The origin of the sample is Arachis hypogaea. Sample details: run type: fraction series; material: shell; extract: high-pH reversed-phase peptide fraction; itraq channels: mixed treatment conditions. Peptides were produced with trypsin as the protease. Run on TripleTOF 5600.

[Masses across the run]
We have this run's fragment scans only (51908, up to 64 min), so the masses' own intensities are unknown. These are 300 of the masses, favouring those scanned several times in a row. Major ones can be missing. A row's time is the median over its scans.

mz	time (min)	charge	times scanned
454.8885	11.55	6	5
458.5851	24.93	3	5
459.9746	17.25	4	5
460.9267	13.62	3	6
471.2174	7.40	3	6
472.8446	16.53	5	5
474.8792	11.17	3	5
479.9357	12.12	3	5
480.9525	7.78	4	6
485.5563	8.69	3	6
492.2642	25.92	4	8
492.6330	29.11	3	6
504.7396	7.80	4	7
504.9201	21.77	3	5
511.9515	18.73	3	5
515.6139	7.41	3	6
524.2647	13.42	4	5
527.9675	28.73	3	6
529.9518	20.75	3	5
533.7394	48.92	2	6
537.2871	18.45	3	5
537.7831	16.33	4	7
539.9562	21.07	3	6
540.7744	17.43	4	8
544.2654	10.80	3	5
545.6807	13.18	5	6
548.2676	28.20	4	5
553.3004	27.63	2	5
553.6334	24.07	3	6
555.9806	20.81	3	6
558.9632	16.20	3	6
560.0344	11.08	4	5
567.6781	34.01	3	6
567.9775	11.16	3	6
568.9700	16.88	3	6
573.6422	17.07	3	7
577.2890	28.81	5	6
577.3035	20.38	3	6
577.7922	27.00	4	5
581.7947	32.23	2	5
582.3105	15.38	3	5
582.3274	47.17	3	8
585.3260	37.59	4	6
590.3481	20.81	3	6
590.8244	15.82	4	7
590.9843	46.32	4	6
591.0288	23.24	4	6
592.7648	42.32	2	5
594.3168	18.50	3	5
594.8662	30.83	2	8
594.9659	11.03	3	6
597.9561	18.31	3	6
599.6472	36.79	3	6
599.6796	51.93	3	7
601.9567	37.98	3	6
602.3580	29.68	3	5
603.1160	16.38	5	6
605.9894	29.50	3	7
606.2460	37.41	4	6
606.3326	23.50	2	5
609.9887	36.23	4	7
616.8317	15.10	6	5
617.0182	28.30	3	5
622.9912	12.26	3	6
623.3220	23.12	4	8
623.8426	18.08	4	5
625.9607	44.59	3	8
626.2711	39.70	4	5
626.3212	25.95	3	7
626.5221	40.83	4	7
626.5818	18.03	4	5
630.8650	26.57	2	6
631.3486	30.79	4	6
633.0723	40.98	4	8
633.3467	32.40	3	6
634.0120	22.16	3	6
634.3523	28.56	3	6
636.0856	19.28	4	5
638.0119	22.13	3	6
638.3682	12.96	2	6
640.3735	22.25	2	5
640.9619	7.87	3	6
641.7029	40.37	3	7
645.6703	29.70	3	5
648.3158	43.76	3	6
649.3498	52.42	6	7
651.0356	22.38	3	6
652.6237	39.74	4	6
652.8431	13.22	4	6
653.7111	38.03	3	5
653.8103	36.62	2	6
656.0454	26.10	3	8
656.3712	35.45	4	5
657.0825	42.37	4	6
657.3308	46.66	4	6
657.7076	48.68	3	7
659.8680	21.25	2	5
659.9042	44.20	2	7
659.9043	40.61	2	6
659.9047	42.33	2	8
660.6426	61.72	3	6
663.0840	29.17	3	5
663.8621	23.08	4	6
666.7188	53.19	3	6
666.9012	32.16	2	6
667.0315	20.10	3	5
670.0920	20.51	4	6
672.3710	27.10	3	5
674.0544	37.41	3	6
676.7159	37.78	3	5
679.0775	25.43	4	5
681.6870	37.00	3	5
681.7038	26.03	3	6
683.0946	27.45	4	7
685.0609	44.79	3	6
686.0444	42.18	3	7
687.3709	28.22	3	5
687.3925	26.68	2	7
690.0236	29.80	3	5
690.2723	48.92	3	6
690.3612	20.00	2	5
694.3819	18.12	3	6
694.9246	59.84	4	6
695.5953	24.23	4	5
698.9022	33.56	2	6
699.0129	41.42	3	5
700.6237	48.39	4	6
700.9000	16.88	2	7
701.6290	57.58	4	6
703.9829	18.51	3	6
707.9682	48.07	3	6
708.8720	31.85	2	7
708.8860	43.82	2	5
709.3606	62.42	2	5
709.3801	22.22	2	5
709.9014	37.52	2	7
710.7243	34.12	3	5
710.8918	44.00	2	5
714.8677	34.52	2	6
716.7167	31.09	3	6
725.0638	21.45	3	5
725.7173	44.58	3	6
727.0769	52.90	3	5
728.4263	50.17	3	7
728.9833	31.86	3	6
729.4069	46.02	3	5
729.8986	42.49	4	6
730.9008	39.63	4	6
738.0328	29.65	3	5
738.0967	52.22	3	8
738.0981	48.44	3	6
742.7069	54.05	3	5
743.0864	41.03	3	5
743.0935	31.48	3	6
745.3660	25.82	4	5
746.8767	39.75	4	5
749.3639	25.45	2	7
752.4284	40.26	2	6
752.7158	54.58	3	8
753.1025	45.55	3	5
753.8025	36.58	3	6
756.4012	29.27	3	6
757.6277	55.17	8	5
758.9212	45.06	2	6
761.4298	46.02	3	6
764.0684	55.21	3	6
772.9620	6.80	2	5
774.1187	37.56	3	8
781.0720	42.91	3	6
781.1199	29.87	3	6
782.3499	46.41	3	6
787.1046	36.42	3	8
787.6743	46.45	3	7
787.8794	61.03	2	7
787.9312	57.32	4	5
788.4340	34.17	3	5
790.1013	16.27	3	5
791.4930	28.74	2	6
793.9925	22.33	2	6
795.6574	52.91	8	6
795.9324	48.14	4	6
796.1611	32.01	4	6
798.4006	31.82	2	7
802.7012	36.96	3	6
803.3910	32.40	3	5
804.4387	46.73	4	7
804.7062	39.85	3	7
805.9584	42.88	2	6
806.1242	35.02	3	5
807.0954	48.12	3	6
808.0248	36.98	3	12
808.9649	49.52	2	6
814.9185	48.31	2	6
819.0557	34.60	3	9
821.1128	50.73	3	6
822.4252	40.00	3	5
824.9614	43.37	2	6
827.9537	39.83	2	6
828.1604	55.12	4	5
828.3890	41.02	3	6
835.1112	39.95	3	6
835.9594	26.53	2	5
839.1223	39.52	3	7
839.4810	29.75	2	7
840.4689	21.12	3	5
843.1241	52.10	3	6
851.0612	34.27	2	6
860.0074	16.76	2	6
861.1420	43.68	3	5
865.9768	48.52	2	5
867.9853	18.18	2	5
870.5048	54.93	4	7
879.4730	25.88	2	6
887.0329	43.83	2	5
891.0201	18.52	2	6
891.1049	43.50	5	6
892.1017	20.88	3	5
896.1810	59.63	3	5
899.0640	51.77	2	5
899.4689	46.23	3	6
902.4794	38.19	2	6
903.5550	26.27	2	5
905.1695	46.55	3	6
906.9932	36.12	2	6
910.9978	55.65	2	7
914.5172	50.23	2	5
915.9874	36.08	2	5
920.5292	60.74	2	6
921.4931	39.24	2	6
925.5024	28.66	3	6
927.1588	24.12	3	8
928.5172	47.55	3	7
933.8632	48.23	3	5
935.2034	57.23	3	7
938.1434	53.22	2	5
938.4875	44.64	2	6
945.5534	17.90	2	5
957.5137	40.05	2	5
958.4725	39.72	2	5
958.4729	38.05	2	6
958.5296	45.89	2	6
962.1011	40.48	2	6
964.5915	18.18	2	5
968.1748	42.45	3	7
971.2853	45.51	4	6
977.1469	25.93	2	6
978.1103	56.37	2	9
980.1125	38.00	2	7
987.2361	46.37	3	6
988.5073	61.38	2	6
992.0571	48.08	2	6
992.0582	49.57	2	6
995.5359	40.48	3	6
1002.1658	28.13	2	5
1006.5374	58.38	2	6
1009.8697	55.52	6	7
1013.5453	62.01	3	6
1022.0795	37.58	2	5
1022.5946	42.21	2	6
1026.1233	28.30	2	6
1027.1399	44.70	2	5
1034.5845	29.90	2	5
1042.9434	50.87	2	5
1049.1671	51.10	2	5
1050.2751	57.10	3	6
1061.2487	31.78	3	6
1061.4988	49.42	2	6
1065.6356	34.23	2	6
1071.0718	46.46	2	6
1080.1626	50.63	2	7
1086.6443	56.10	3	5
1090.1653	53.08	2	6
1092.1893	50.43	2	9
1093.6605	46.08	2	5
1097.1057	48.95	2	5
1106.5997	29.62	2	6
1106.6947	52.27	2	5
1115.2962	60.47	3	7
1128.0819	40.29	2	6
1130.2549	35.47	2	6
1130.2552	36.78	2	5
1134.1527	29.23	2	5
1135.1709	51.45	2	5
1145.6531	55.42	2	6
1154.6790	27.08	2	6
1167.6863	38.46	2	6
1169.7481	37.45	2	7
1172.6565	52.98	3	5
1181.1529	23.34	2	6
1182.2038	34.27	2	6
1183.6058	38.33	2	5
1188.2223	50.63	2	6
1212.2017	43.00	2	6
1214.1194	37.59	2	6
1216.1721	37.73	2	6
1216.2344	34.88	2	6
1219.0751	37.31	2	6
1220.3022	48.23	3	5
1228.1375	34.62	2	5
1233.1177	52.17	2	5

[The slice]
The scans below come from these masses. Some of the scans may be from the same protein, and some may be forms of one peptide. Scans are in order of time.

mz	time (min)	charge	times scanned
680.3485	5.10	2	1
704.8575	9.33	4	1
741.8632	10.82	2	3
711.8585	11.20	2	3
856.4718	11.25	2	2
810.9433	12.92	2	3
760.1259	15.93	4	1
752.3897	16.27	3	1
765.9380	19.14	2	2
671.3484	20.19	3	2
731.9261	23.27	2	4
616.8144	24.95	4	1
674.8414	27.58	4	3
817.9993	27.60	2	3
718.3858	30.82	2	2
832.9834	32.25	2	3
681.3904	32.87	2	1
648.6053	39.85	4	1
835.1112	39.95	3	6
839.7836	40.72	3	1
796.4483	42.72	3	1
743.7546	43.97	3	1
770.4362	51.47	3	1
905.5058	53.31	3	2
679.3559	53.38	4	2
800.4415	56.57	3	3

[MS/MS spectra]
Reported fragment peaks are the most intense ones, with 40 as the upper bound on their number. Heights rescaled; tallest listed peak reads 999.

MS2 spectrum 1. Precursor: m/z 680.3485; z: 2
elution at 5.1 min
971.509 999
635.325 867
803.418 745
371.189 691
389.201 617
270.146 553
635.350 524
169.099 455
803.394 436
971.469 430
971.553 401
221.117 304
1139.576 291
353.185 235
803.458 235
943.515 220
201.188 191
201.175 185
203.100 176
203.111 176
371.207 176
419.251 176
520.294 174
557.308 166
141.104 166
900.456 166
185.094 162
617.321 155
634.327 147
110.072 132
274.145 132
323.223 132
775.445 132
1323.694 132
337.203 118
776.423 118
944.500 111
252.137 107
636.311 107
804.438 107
Proposed sequence: (+304.21)-NTDPAPAPATT (confident, 99%)
Explained peaks: y2 at 221.117, y4 at 389.201, b1 at 419.251, b2 at 520.294, b3 at 635.325, b5 at 803.418, b6 at 900.456, b7 at 971.509, b9 at 1139.576, y2-H2O at 203.100, y3-H2O at 274.145, y4-H2O at 371.189, b3-H2O at 617.321

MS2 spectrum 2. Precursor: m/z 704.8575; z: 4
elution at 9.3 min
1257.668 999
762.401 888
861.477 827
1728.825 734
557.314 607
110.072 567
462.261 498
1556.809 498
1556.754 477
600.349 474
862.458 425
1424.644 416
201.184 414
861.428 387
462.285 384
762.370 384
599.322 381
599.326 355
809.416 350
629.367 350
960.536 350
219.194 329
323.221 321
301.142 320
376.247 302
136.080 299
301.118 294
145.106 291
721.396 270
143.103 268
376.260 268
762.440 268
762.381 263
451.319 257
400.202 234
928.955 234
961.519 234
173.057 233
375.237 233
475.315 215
Proposed sequence: (+304.21)-AVVRPGGGDSGPSDGDQVVYHSTVR (confident, 99%)
Explained peaks: y3 at 375.237, y4 at 462.261, y5 at 599.326, y6 at 762.381, y8 at 960.536, b1 at 376.247, b2 at 475.315, b9++ at 557.314, b11 at 1257.668, b13++ at 721.396, b14 at 1556.809, b16 at 1728.825, b17++ at 928.955, b7-H2O++ at 462.285, internal-GD at 173.057, imm. H at 110.072

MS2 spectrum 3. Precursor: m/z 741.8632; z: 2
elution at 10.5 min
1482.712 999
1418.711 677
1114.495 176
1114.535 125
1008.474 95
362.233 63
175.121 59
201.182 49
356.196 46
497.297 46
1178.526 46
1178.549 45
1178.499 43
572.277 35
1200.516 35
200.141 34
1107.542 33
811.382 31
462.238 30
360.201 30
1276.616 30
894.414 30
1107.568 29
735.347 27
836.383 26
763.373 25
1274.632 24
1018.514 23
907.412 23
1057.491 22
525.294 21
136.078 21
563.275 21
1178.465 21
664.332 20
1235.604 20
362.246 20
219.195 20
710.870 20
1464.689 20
Proposed sequence: (+304.21)-GYM(+15.99)FTTSAER (probable, 90%)
Explained peaks: y1 at 175.121, y4 at 462.238, y5 at 563.275, y6 at 664.332, y7 at 811.382, b1 at 362.233, b2 at 525.294, y9-CH4SO at 1057.491, a2 at 497.297, p at 1482.712, imm. Y at 136.078

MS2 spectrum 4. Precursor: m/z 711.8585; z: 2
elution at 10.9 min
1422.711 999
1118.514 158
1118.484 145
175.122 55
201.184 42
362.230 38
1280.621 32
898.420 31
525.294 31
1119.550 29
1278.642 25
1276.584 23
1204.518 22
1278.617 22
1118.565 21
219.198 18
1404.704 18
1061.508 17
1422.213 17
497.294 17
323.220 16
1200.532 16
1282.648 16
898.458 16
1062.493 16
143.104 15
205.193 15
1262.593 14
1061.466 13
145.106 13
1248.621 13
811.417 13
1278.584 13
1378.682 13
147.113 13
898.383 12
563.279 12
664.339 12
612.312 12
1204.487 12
Proposed sequence: (+304.21)-GYSFTTSAER (probable, 90%)
Explained peaks: y1 at 175.122, y5 at 563.279, y6 at 664.339, y8 at 898.420, y9 at 1061.508, b1 at 362.230, b2 at 525.294, b8 at 1119.550, b9 at 1248.621, a2 at 497.294, p at 1422.711

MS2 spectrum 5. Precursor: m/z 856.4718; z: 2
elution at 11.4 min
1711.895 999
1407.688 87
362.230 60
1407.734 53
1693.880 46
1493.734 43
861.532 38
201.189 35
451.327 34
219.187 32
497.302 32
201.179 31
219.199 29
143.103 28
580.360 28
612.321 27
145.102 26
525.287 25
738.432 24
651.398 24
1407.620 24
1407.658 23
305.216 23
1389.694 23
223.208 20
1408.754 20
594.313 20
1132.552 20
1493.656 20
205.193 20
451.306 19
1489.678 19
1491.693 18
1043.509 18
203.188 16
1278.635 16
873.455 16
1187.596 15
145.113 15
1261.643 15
Proposed sequence: (+304.21)-GYSFNTSAEK(+304.21) (confident, 99%)
Explained peaks: y1 at 451.327, y2 at 580.360, y3 at 651.398, y4 at 738.432, y8++ at 594.313, b1 at 362.230, b2 at 525.287, b3 at 612.321, b5 at 873.455, b8 at 1132.552, b7-H2O at 1043.509, a2 at 497.302

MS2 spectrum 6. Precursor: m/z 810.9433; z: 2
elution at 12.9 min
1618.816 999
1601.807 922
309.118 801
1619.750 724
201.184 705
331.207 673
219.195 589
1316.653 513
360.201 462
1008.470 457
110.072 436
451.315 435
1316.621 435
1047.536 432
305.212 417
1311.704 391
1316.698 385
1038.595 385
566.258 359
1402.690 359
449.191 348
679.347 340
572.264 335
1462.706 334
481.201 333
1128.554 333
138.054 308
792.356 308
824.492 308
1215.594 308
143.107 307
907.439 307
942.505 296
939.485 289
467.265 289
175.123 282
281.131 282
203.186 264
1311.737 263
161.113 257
Proposed sequence: (+304.21)-TSGEFLVHN(+0.98)GVR (likely, 75%)
Explained peaks: y3 at 331.207, y8 at 942.505, y10 at 1128.554, y11 at 1215.594, b4 at 679.347, b6 at 939.485, y5-NH3 at 566.258, imm. H at 110.072

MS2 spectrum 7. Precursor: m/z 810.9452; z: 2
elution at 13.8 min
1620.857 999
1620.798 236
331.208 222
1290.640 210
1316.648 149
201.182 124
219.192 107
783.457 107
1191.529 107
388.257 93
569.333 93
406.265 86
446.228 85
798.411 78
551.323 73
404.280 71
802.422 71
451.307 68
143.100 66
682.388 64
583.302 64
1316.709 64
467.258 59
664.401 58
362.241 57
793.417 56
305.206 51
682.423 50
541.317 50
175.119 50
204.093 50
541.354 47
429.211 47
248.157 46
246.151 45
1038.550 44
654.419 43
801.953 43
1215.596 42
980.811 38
Proposed sequence: (+304.21)-TSGEFLVHN(+0.98)GVR (likely, 65%)
Explained peaks: y1 at 175.119, y3 at 331.208, y4 at 446.228, y5 at 583.302, y11 at 1215.596, b1 at 406.265, b9 at 1290.640, y4-NH3 at 429.211, p-NH3++ at 802.422, p at 1620.857

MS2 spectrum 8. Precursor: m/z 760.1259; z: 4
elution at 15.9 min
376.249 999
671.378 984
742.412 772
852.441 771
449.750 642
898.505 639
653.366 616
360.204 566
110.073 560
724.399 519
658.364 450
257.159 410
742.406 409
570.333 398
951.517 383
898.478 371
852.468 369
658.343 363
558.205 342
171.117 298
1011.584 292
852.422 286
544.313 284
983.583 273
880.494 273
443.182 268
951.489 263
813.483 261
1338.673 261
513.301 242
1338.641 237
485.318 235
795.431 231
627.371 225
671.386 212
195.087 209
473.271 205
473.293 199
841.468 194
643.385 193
Proposed sequence: (+304.21)-AHGTAVGLPTEDDMGNSEVGHNALGAGR (confident, 99%)
Explained peaks: y4 at 360.204, y6 at 544.313, y7 at 658.364, y8 at 795.431, y9 at 852.441, y10 at 951.517, y14 at 1338.641, b1 at 376.249, b2 at 513.301, b2++ at 257.159, b3 at 570.333, b4 at 671.378, b5 at 742.412, b6 at 841.468, b7 at 898.505, b7++ at 449.750, b8 at 1011.584, b4-H2O at 653.366, b5-H2O at 724.399, b7-H2O at 880.494, a2 at 485.318, a4 at 643.385, a6 at 813.483, internal-HG at 195.087, internal-PTEDD at 558.205, imm. H at 110.073

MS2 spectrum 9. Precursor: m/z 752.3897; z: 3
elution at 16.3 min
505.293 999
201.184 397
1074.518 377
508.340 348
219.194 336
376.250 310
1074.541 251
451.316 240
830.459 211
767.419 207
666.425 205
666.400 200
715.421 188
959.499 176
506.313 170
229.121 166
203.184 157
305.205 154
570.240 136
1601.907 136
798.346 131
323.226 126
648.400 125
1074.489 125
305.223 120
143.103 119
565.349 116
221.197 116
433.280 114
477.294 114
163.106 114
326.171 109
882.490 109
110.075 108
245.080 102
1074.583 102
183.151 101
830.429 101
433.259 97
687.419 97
Proposed sequence: (+304.21)-AEPIDEDLDADTGTGK(+304.21) (confident, 99%)
Explained peaks: y1 at 451.316, y2 at 508.340, y4 at 666.400, y6 at 882.490, b1 at 376.250, b2 at 505.293, b4 at 715.421, b5 at 830.459, b6 at 959.499, b7 at 1074.518, y4-H2O at 648.400, a2 at 477.294, internal-PID at 326.171, internal-PIDED at 570.240

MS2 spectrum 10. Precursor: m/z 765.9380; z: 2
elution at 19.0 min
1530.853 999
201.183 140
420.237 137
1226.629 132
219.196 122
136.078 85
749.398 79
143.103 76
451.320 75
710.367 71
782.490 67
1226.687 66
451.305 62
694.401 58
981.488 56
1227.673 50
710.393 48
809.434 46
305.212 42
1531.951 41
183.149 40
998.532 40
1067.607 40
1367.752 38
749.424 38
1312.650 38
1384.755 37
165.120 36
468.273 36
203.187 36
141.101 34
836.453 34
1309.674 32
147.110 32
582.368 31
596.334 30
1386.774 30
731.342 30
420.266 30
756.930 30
Proposed sequence: (+304.21)-DLTDSLMK(+304.21) (probable, 85%)
Explained peaks: y1 at 451.320, y2 at 582.368, y4 at 782.490, y6 at 998.532, b1 at 420.237, b4 at 749.398, p-H2O++ at 756.930, intact tag at 305.212

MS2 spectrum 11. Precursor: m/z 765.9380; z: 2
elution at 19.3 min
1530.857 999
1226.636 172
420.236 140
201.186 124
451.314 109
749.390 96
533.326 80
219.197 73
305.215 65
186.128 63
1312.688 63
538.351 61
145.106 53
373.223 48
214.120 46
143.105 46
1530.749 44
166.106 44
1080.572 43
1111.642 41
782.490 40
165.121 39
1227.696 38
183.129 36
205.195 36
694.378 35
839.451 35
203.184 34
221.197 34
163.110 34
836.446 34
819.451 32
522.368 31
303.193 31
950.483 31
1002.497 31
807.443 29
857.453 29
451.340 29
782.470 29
The same precursor as scan 10 and at about the same time. The peaks in common include scan 10's b1, b4 and y1.
Proposed sequence: (+304.21)-DLTDSLMK(+304.21) (likely, 75%); (+304.21)-DLTDALM(+15.99)K(+304.21) (unlikely, 15%)
More than one peptide fits the precursor and some of the fragments.
Explained peaks, taking the likeliest candidate: y1 at 451.314, y4 at 782.470, y7 at 1111.642, b1 at 420.236, b2 at 533.326, b4 at 749.390, b5 at 836.446, b7 at 1080.572, p at 1530.857, intact tag at 305.215

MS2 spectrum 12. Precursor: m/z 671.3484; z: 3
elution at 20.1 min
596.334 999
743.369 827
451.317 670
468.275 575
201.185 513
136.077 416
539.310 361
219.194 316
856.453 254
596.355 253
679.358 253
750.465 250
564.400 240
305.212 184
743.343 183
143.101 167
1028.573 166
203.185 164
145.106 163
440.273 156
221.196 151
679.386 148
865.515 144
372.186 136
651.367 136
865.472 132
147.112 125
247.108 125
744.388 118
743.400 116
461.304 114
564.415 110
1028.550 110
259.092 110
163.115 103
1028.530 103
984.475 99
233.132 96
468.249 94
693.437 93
Proposed sequence: (+304.21)-YAGM(+15.99)LQYDGELK(+304.21) (confident, 99%)
Explained peaks: y1 at 451.317, y2 at 564.400, y3 at 693.437, y4 at 750.465, y6 at 1028.550, b1 at 468.275, b2 at 539.310, b3 at 596.334, b4 at 743.369, b5 at 856.453, imm. Y at 136.077, intact tag at 305.212

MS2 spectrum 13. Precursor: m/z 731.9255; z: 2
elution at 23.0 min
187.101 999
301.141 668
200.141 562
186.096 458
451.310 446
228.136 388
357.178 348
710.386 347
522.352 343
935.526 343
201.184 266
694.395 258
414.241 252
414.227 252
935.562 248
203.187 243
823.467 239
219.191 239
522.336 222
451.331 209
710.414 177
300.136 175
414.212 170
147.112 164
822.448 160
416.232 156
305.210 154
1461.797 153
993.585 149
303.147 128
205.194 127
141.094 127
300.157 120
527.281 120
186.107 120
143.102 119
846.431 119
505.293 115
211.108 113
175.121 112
Proposed sequence: NIEIGIIGSDK(+304.21) (confident, 99%)
Explained peaks: y1 at 451.310, y4 at 710.386, y5 at 823.467, y7 at 993.585, b2 at 228.136, b3 at 357.178, b5 at 527.281, b2-NH3 at 211.108, a2 at 200.141, internal-EIG at 300.157, intact tag at 305.210

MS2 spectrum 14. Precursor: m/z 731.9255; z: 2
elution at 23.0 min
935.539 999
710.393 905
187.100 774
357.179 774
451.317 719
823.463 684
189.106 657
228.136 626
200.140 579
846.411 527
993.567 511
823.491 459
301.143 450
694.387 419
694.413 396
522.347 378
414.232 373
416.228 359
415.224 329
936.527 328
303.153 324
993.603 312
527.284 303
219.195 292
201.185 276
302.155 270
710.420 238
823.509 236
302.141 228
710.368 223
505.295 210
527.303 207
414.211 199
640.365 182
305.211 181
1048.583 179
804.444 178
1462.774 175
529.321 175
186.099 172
Same precursor as scan 13 and at about the same time. The peaks in common include scan 13's b2, b3, b5, y1, y4 and y7.
Proposed sequence: NIEIGIIGSDK(+304.21) (confident, 99%)
Explained peaks: y1 at 451.317, y4 at 710.393, y5 at 823.491, y7 at 993.603, b2 at 228.136, b3 at 357.179, b5 at 527.284, b6 at 640.365, a2 at 200.140, intact tag at 305.211

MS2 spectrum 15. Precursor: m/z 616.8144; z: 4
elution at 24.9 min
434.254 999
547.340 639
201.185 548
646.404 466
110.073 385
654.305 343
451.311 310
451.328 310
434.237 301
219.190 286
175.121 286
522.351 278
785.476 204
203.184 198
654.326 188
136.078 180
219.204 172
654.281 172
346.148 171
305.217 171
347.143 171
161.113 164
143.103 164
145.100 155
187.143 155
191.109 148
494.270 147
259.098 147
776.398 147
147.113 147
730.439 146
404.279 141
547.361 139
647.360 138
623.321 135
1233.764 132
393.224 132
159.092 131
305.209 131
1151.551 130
Proposed sequence: (+304.21)-ELVTLSGAHTIGQAQC(+57.02)TAFR (probable, 90%)
Explained peaks: y1 at 175.121, y3 at 393.224, y4 at 494.270, y5 at 654.305, y10 at 1151.551, b1 at 434.254, b2 at 547.340, b3 at 646.404, imm. H at 110.073

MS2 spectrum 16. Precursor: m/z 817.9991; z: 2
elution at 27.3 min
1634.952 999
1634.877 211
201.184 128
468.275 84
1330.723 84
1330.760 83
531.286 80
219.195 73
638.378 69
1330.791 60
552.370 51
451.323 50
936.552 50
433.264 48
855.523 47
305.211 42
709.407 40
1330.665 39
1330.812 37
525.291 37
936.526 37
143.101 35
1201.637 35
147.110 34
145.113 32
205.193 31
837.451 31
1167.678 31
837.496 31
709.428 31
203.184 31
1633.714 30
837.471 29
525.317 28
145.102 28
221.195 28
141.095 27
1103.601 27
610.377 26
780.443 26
Proposed sequence: (+304.21)-YGLAAGVFTK(+304.21) (confident, 99%)
Explained peaks: y1 at 451.323, y2 at 552.370, y5 at 855.523, b1 at 468.275, b2 at 525.291, b3 at 638.378, b4 at 709.428, b5 at 780.443, b6 at 837.471, b7 at 936.552, a3 at 610.377, intact tag at 305.211

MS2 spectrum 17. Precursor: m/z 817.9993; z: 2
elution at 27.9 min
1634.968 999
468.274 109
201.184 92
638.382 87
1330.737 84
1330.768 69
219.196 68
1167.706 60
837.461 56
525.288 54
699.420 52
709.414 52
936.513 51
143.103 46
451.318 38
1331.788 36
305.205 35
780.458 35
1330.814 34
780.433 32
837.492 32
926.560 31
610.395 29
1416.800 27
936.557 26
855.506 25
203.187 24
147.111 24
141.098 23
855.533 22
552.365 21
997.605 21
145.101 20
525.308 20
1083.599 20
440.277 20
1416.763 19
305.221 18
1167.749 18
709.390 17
Same precursor as scan 16. The peaks in common include that scan's b2, b3, b4, b5, b7, y1, y2 and y5.
Proposed sequence: (+304.21)-YGLAAGVFTK(+304.21) (confident, 99%)
Explained peaks: y1 at 451.318, y2 at 552.365, y3 at 699.420, y5 at 855.533, y6 at 926.560, y7 at 997.605, y9 at 1167.706, b1 at 468.274, b2 at 525.288, b3 at 638.382, b4 at 709.414, b5 at 780.458, b6 at 837.492, b7 at 936.557, b8 at 1083.599, a1 at 440.277, a3 at 610.395, p at 1634.968

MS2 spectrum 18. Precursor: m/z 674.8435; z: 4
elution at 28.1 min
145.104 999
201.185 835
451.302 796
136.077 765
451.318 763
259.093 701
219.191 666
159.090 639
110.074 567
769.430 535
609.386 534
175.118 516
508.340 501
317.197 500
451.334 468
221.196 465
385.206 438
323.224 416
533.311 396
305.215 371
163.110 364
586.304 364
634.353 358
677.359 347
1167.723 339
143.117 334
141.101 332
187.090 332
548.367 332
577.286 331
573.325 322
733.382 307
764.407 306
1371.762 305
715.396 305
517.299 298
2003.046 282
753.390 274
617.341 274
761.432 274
Proposed sequence: (+304.21)-AIHAEEESVTGAWELC(+57.02)TGK(+304.21) (probable, 90%)
Explained peaks: y1 at 451.318, y2 at 508.340, y3 at 609.386, y4 at 769.430, y4++ at 385.206, b8++ at 586.304, b8-H2O++ at 577.286, b10-H2O++ at 677.359, imm. H at 110.074, imm. W at 159.090, intact tag at 305.215

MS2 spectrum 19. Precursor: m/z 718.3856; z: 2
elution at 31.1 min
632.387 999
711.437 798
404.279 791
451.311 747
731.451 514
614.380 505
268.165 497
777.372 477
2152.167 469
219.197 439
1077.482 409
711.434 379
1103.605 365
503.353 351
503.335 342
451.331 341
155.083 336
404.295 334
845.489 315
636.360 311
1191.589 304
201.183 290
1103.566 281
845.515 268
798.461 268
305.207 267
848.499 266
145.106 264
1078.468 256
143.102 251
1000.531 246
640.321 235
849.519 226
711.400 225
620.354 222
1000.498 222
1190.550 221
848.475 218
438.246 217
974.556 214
Proposed sequence: (+304.21)-VVEVNEELNS (confident, 99%)
Explained peaks: b1 at 404.279, b2 at 503.353, b3 at 632.387, b4 at 731.451, b5 at 845.515, b6 at 974.556, b7 at 1103.605, b3-H2O at 614.380

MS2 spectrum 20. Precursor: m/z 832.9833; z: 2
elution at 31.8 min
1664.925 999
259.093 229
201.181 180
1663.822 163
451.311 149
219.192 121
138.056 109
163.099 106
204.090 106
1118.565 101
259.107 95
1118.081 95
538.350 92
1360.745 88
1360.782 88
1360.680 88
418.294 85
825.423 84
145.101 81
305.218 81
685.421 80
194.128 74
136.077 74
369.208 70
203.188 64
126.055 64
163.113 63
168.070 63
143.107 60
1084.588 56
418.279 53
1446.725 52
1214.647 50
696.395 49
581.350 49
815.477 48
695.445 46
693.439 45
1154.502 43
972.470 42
Proposed sequence: (+304.21)-IYDEFLEK(+304.21) (probable, 90%)
Explained peaks: y1 at 451.311, y3 at 693.439, y6 at 1084.588, b1 at 418.294, b2 at 581.350, b3 at 696.395, b4 at 825.423, b7 at 1214.647, p at 1664.925, imm. Y at 136.077

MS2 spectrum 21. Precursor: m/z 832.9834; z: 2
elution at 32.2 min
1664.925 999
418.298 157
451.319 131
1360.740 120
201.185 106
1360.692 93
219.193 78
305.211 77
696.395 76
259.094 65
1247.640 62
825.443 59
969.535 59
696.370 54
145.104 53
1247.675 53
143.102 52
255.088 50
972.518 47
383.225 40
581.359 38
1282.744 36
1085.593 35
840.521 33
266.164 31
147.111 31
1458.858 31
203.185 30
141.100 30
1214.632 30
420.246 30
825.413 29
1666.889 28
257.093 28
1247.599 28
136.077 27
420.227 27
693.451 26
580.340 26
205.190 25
The same precursor as scan 20 and at about the same time. Recurring here: scan 20's b1, b2, b3, b7, y1 and y3.
Proposed sequence: (+304.21)-IYDEFLEK(+304.21) (confident, 99%)
Explained peaks: y1 at 451.319, y3 at 693.451, y4 at 840.521, y7 at 1247.640, b1 at 418.298, b2 at 581.359, b3 at 696.395, b4 at 825.443, b5 at 972.518, b6 at 1085.593, b7 at 1214.632, imm. Y at 136.077

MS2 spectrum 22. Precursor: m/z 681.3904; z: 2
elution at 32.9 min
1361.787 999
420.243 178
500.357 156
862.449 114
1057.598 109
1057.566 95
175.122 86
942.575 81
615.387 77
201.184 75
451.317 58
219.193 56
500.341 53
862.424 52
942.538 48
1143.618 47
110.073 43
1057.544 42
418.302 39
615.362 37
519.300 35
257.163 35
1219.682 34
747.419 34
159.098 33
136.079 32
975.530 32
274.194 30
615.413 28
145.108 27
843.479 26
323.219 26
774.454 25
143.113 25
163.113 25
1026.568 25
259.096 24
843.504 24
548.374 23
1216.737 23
Proposed sequence: (+304.21)-DVLDDIIVR (confident, 99%)
Explained peaks: y1 at 175.122, y2 at 274.194, y4 at 500.357, y5 at 615.387, y7 at 843.504, y8 at 942.575, b1 at 420.243, b2 at 519.300, b4 at 747.419, b5 at 862.449, b6 at 975.530, y2-NH3 at 257.163

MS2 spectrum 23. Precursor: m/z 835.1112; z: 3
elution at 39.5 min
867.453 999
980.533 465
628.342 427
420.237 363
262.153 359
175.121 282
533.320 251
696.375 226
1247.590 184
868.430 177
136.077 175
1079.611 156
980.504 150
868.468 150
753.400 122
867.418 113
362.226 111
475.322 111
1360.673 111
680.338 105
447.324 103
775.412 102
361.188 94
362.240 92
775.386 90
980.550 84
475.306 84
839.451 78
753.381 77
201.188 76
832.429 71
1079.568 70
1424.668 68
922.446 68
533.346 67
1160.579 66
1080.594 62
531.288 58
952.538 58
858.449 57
Proposed sequence: (+304.21)-DLYGNIVLSGGSTM(+15.99)FPGIADR (confident, 99%)
Explained peaks: y1 at 175.121, y3 at 361.188, y5 at 531.288, y6 at 628.342, y7 at 775.412, y8 at 922.446, y14 at 1424.668, b1 at 420.237, b2 at 533.320, b3 at 696.375, b4 at 753.400, b5 at 867.453, b6 at 980.533, b7 at 1079.611, y8-CH4SO at 858.449, y15-H2O++ at 753.381, y17-NH3++ at 867.418, a5 at 839.451, a6 at 952.538, imm. Y at 136.077

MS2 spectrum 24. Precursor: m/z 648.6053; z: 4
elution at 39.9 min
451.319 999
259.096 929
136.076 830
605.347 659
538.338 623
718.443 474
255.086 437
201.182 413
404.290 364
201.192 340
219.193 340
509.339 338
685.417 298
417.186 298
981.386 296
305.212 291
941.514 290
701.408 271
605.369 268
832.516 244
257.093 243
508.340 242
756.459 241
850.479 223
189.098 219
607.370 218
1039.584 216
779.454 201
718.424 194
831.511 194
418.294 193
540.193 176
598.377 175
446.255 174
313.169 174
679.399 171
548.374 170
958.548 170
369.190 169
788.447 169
Proposed sequence: (+304.21)-VSNIIYLDSPAGVGLSYSK(+304.21) (probable, 90%)
Explained peaks: y1 at 451.319, y3 at 701.408, y4 at 788.447, y6 at 958.548, b3 at 605.347, b4 at 718.443, b5 at 831.511, y6-NH3 at 941.514, imm. Y at 136.076, intact tag at 305.212

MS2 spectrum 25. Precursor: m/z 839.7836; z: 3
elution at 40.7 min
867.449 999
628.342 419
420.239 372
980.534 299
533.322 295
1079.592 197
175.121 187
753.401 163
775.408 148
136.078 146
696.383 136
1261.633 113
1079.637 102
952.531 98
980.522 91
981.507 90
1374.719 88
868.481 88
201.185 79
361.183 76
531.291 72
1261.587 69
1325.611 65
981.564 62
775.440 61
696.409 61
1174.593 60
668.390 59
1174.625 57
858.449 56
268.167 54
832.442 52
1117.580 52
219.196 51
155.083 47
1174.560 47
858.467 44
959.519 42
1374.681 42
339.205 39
Proposed sequence: (+304.21)-DLYGNIVLSGGTTM(+15.99)FPGIADR (confident, 99%)
Explained peaks: y1 at 175.121, y3 at 361.183, y5 at 531.291, y6 at 628.342, y7 at 775.408, y13 at 1325.611, b1 at 420.239, b2 at 533.322, b3 at 696.383, b4 at 753.401, b5 at 867.449, b6 at 980.534, b7 at 1079.592, y8-CH4SO at 858.449, a3 at 668.390, internal-PGI at 268.167, internal-PGIA at 339.205, imm. Y at 136.078

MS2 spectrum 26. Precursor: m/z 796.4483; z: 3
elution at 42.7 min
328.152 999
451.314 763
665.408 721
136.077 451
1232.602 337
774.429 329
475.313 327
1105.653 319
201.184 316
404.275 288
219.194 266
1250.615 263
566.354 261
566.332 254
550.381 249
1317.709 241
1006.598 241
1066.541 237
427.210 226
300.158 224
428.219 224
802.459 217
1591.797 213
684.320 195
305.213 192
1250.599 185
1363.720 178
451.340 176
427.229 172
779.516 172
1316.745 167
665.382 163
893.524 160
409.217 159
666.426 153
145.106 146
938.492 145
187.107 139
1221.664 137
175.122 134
Proposed sequence: (+304.21)-VAPSDYETTLIEVVDK(+304.21) (confident, 99%)
Explained peaks: y1 at 451.314, y2 at 566.354, y3 at 665.408, y5 at 893.524, y6 at 1006.598, b1 at 404.275, b2 at 475.313, b5 at 774.429, b7 at 1066.541, b9-H2O at 1250.615, b10-H2O at 1363.720, imm. Y at 136.077, intact tag at 305.213

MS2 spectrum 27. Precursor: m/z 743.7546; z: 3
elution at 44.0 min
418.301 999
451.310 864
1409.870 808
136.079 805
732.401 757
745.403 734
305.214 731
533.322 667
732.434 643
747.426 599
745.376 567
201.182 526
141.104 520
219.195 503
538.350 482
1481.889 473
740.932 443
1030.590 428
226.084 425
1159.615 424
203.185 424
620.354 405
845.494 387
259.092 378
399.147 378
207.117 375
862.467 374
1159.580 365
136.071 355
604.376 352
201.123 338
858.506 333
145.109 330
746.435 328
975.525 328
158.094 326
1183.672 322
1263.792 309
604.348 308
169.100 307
Proposed sequence: (+304.21)-LADQLNAEIVLGTVQNAR (probable, 90%)
Explained peaks: y7 at 745.403, b1 at 418.301, b3 at 604.376, b4 at 732.434, b5 at 845.494, b7 at 1030.590, b8 at 1159.615, y1-NH3 at 158.094, y16-NH3++ at 862.467, intact tag at 305.214

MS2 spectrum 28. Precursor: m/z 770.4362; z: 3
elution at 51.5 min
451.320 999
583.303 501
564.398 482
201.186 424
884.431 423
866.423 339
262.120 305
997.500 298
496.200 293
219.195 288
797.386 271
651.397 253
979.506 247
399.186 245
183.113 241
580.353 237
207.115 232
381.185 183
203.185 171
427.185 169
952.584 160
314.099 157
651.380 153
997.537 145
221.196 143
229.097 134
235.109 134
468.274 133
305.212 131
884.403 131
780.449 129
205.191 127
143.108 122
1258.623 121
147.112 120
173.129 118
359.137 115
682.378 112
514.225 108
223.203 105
Proposed sequence: (+304.21)-YDVDSIFNVTSSIIK(+304.21) (confident, 99%)
Explained peaks: y1 at 451.320, y2 at 564.398, y6 at 952.584, b1 at 468.274, b2 at 583.303, b3 at 682.378, b4 at 797.386, b5 at 884.431, b6 at 997.500, b8 at 1258.623, b5-H2O at 866.423, b6-H2O at 979.506, internal-FN at 262.120, intact tag at 305.212

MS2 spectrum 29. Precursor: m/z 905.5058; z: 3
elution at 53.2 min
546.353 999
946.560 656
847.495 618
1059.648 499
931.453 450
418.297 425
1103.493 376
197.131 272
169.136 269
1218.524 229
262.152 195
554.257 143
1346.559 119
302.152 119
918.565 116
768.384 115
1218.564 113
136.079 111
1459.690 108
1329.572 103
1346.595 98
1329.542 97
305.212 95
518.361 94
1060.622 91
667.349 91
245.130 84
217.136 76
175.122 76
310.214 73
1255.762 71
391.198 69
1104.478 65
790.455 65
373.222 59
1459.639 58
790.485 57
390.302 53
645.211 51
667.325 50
Proposed sequence: (+304.21)-LQPFGVLPVIQDGDYTLYESR (confident, 99%)
Explained peaks: y1 at 175.122, y2 at 262.152, y3 at 391.198, y4 at 554.257, y5 at 667.349, y6 at 768.384, y7 at 931.453, y9 at 1103.493, y10 at 1218.524, y11 at 1346.595, y12 at 1459.690, b1 at 418.297, b2 at 546.353, b4 at 790.485, b5 at 847.495, b6 at 946.560, b7 at 1059.648, b9 at 1255.762, y11-NH3 at 1329.572, a1 at 390.302, a2 at 518.361, internal-PF-CO at 217.136, internal-PF at 245.130, internal-PFG at 302.152, internal-VLP at 310.214, intact tag at 305.212

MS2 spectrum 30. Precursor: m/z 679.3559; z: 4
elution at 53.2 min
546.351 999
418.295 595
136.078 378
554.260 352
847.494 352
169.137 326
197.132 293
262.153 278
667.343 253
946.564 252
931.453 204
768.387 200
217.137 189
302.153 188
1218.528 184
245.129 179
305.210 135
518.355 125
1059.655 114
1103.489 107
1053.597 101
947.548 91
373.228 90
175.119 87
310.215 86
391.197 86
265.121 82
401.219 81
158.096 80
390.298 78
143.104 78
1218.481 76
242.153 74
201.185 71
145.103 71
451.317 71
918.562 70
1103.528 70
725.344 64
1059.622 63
The same neutral mass as scan 29, at another charge and at about the same time. Recurring here: that scan's y2, y3, y4, y5, y6, y7, y9 and y10.
Proposed sequence: (+304.21)-LQPFGVLPVIQDGDYTLYESR (confident, 99%)
Explained peaks: y1 at 175.119, y2 at 262.153, y3 at 391.197, y4 at 554.260, y5 at 667.343, y6 at 768.387, y7 at 931.453, y9 at 1103.489, y10 at 1218.528, b1 at 418.295, b2 at 546.351, b5 at 847.494, b6 at 946.564, b7 at 1059.655, y1-NH3 at 158.096, y2-NH3 at 245.129, a1 at 390.298, a2 at 518.355, internal-PFG at 302.153, internal-VLP at 310.215, internal-PFGV at 401.219, imm. Y at 136.078

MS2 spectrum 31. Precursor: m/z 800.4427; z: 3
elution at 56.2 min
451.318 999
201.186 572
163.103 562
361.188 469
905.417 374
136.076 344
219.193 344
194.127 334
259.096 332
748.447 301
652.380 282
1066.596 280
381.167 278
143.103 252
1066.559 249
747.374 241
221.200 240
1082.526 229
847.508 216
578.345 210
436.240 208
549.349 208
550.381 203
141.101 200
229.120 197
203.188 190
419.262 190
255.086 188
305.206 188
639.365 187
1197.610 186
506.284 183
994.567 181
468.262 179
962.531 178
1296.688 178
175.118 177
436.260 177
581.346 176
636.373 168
Proposed sequence: (+304.21)-YIAGELDMVYTSLGMK(+304.21) (probable, 90%)
Explained peaks: y1 at 451.318, b7 at 1066.559, b8 at 1197.610, b9 at 1296.688, imm. Y at 136.076

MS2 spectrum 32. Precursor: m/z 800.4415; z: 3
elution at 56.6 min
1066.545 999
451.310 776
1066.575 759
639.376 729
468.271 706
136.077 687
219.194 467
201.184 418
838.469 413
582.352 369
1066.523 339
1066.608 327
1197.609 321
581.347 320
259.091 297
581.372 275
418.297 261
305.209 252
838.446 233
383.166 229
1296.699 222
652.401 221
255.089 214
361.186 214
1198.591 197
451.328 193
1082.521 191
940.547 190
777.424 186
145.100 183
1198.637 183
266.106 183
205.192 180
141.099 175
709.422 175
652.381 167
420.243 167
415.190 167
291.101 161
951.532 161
The same precursor as scan 31 and at about the same time. Recurring here: that scan's b7, b8, b9 and y1.
Proposed sequence: (+304.21)-YIAGELDMVYTSLGMK(+304.21) (confident, 99%)
Explained peaks: y1 at 451.310, y2 at 582.352, y3 at 639.376, y5++ at 420.243, y6 at 940.547, b1 at 468.271, b3 at 652.401, b4 at 709.422, b5 at 838.469, b6 at 951.532, b7 at 1066.575, b8 at 1197.609, b9 at 1296.699, imm. Y at 136.077, intact tag at 305.209

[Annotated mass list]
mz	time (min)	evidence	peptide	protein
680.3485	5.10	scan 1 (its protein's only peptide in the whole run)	(+304.21)-NTDPAPAPATT	Water stress and hypersensitive response domain-containing protein (A0A445DCU0) (rests on one peptide)
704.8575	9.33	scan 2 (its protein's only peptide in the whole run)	(+304.21)-AVVRPGGGDSGPSDGDQVVYHSTVR	peptidylprolyl isomerase (A0A445ESI2) (rests on one peptide)
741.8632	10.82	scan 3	(+304.21)-GYM(+15.99)FTTSAER	Actin (A0A445B5F8)
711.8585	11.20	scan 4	(+304.21)-GYSFTTSAER	a variant or close relative of Actin (A0A445B5F8)
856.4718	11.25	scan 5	(+304.21)-GYSFNTSAEK(+304.21)	a variant or close relative of Actin (A0A445B5F8)
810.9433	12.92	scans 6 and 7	(+304.21)-TSGEFLVHN(+0.98)GVR (uncertain)	2,3-bisphosphoglycerate-independent phosphoglycerate mutase (A0A445DE35), if the peptide is right
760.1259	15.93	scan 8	(+304.21)-AHGTAVGLPTEDDMGNSEVGHNALGAGR	2,3-bisphosphoglycerate-independent phosphoglycerate mutase (A0A445DE35)
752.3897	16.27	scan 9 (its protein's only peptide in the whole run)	(+304.21)-AEPIDEDLDADTGTGK(+304.21)	non-specific serine/threonine protein kinase (A0A444ZSJ6) (rests on one peptide)
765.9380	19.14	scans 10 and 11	(+304.21)-DLTDSLMK(+304.21)	Actin (A0A445B5F8)
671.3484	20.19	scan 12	(+304.21)-YAGM(+15.99)LQYDGELK(+304.21)	2,3-bisphosphoglycerate-independent phosphoglycerate mutase (A0A445DE35)
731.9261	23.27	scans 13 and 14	NIEIGIIGSDK(+304.21)	Proteasome alpha-type subunits domain-containing protein (A0A445CH21)
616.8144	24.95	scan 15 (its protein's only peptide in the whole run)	(+304.21)-ELVTLSGAHTIGQAQC(+57.02)TAFR	PNC1 (rests on one peptide)
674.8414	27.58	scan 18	(+304.21)-AIHAEEESVTGAWELC(+57.02)TGK(+304.21)	Carboxypeptidase (A0A444ZR06)
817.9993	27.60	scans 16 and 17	(+304.21)-YGLAAGVFTK(+304.21)	aldehyde dehydrogenase (NAD(+)) (A0A445DPK7)
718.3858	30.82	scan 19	(+304.21)-VVEVNEELNS	Glycine cleavage system H protein (A0A445DHE6)
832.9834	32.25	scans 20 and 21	(+304.21)-IYDEFLEK(+304.21)	a variant or close relative of aldehyde dehydrogenase (NAD(+)) (A0A445DPK7)
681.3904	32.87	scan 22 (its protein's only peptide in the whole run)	(+304.21)-DVLDDIIVR	NADH:ubiquinone reductase (non-electrogenic) (A0A445BX45) (rests on one peptide)
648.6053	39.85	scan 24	(+304.21)-VSNIIYLDSPAGVGLSYSK(+304.21)	Carboxypeptidase (A0A444ZR06)
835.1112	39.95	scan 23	(+304.21)-DLYGNIVLSGGSTM(+15.99)FPGIADR	Actin (A0A445B5F8)
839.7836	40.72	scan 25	(+304.21)-DLYGNIVLSGGTTM(+15.99)FPGIADR	a variant or close relative of Actin (A0A445B5F8)
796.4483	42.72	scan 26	(+304.21)-VAPSDYETTLIEVVDK(+304.21)	2,3-bisphosphoglycerate-independent phosphoglycerate mutase (A0A445DE35)
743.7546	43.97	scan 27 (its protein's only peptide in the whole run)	(+304.21)-LADQLNAEIVLGTVQNAR	RNA helicase (A0A445E8L3) (rests on one peptide)
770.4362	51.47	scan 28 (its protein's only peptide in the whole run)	(+304.21)-YDVDSIFNVTSSIIK(+304.21)	Protein SIEVE ELEMENT OCCLUSION B (A0A445E770) (rests on one peptide)
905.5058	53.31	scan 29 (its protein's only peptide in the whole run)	(+304.21)-LQPFGVLPVIQDGDYTLYESR	glutathione transferase (A0A445BA28) (rests on one peptide)
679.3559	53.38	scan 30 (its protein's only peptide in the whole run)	(+304.21)-LQPFGVLPVIQDGDYTLYESR	glutathione transferase (A0A445BA28) (rests on one peptide)
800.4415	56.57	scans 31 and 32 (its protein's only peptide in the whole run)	(+304.21)-YIAGELDMVYTSLGMK(+304.21)	soluble epoxide hydrolase (A0A445C021) (rests on one peptide)

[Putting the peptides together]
- Scans 3, 4, 5, 10, 23 and 25: 6 peptides of Actin (Ahy_A10g048551, A0A445B5F8) or of its close relatives. Scan 11 may belong here too.
- Scans 8, 12 and 26: 3 peptides of 2,3-bisphosphoglycerate-independent phosphoglycerate mutase (Ahy_A04g018609, A0A445DE35). These scans cover residues 66-93, 316-327 and 545-560 of its 560 residues. Scans 6 and 7 may belong here too.
- Scans 16, 17, 20 and 21: 2 peptides of aldehyde dehydrogenase (NAD(+)) (Ahy_A03g011066, A0A445DPK7) or of its close relatives.
- Scans 18 and 24: 2 peptides of Carboxypeptidase (Ahy_B04g073665, A0A444ZR06). These scans cover residues 131-149 and 361-379 of its 487 residues.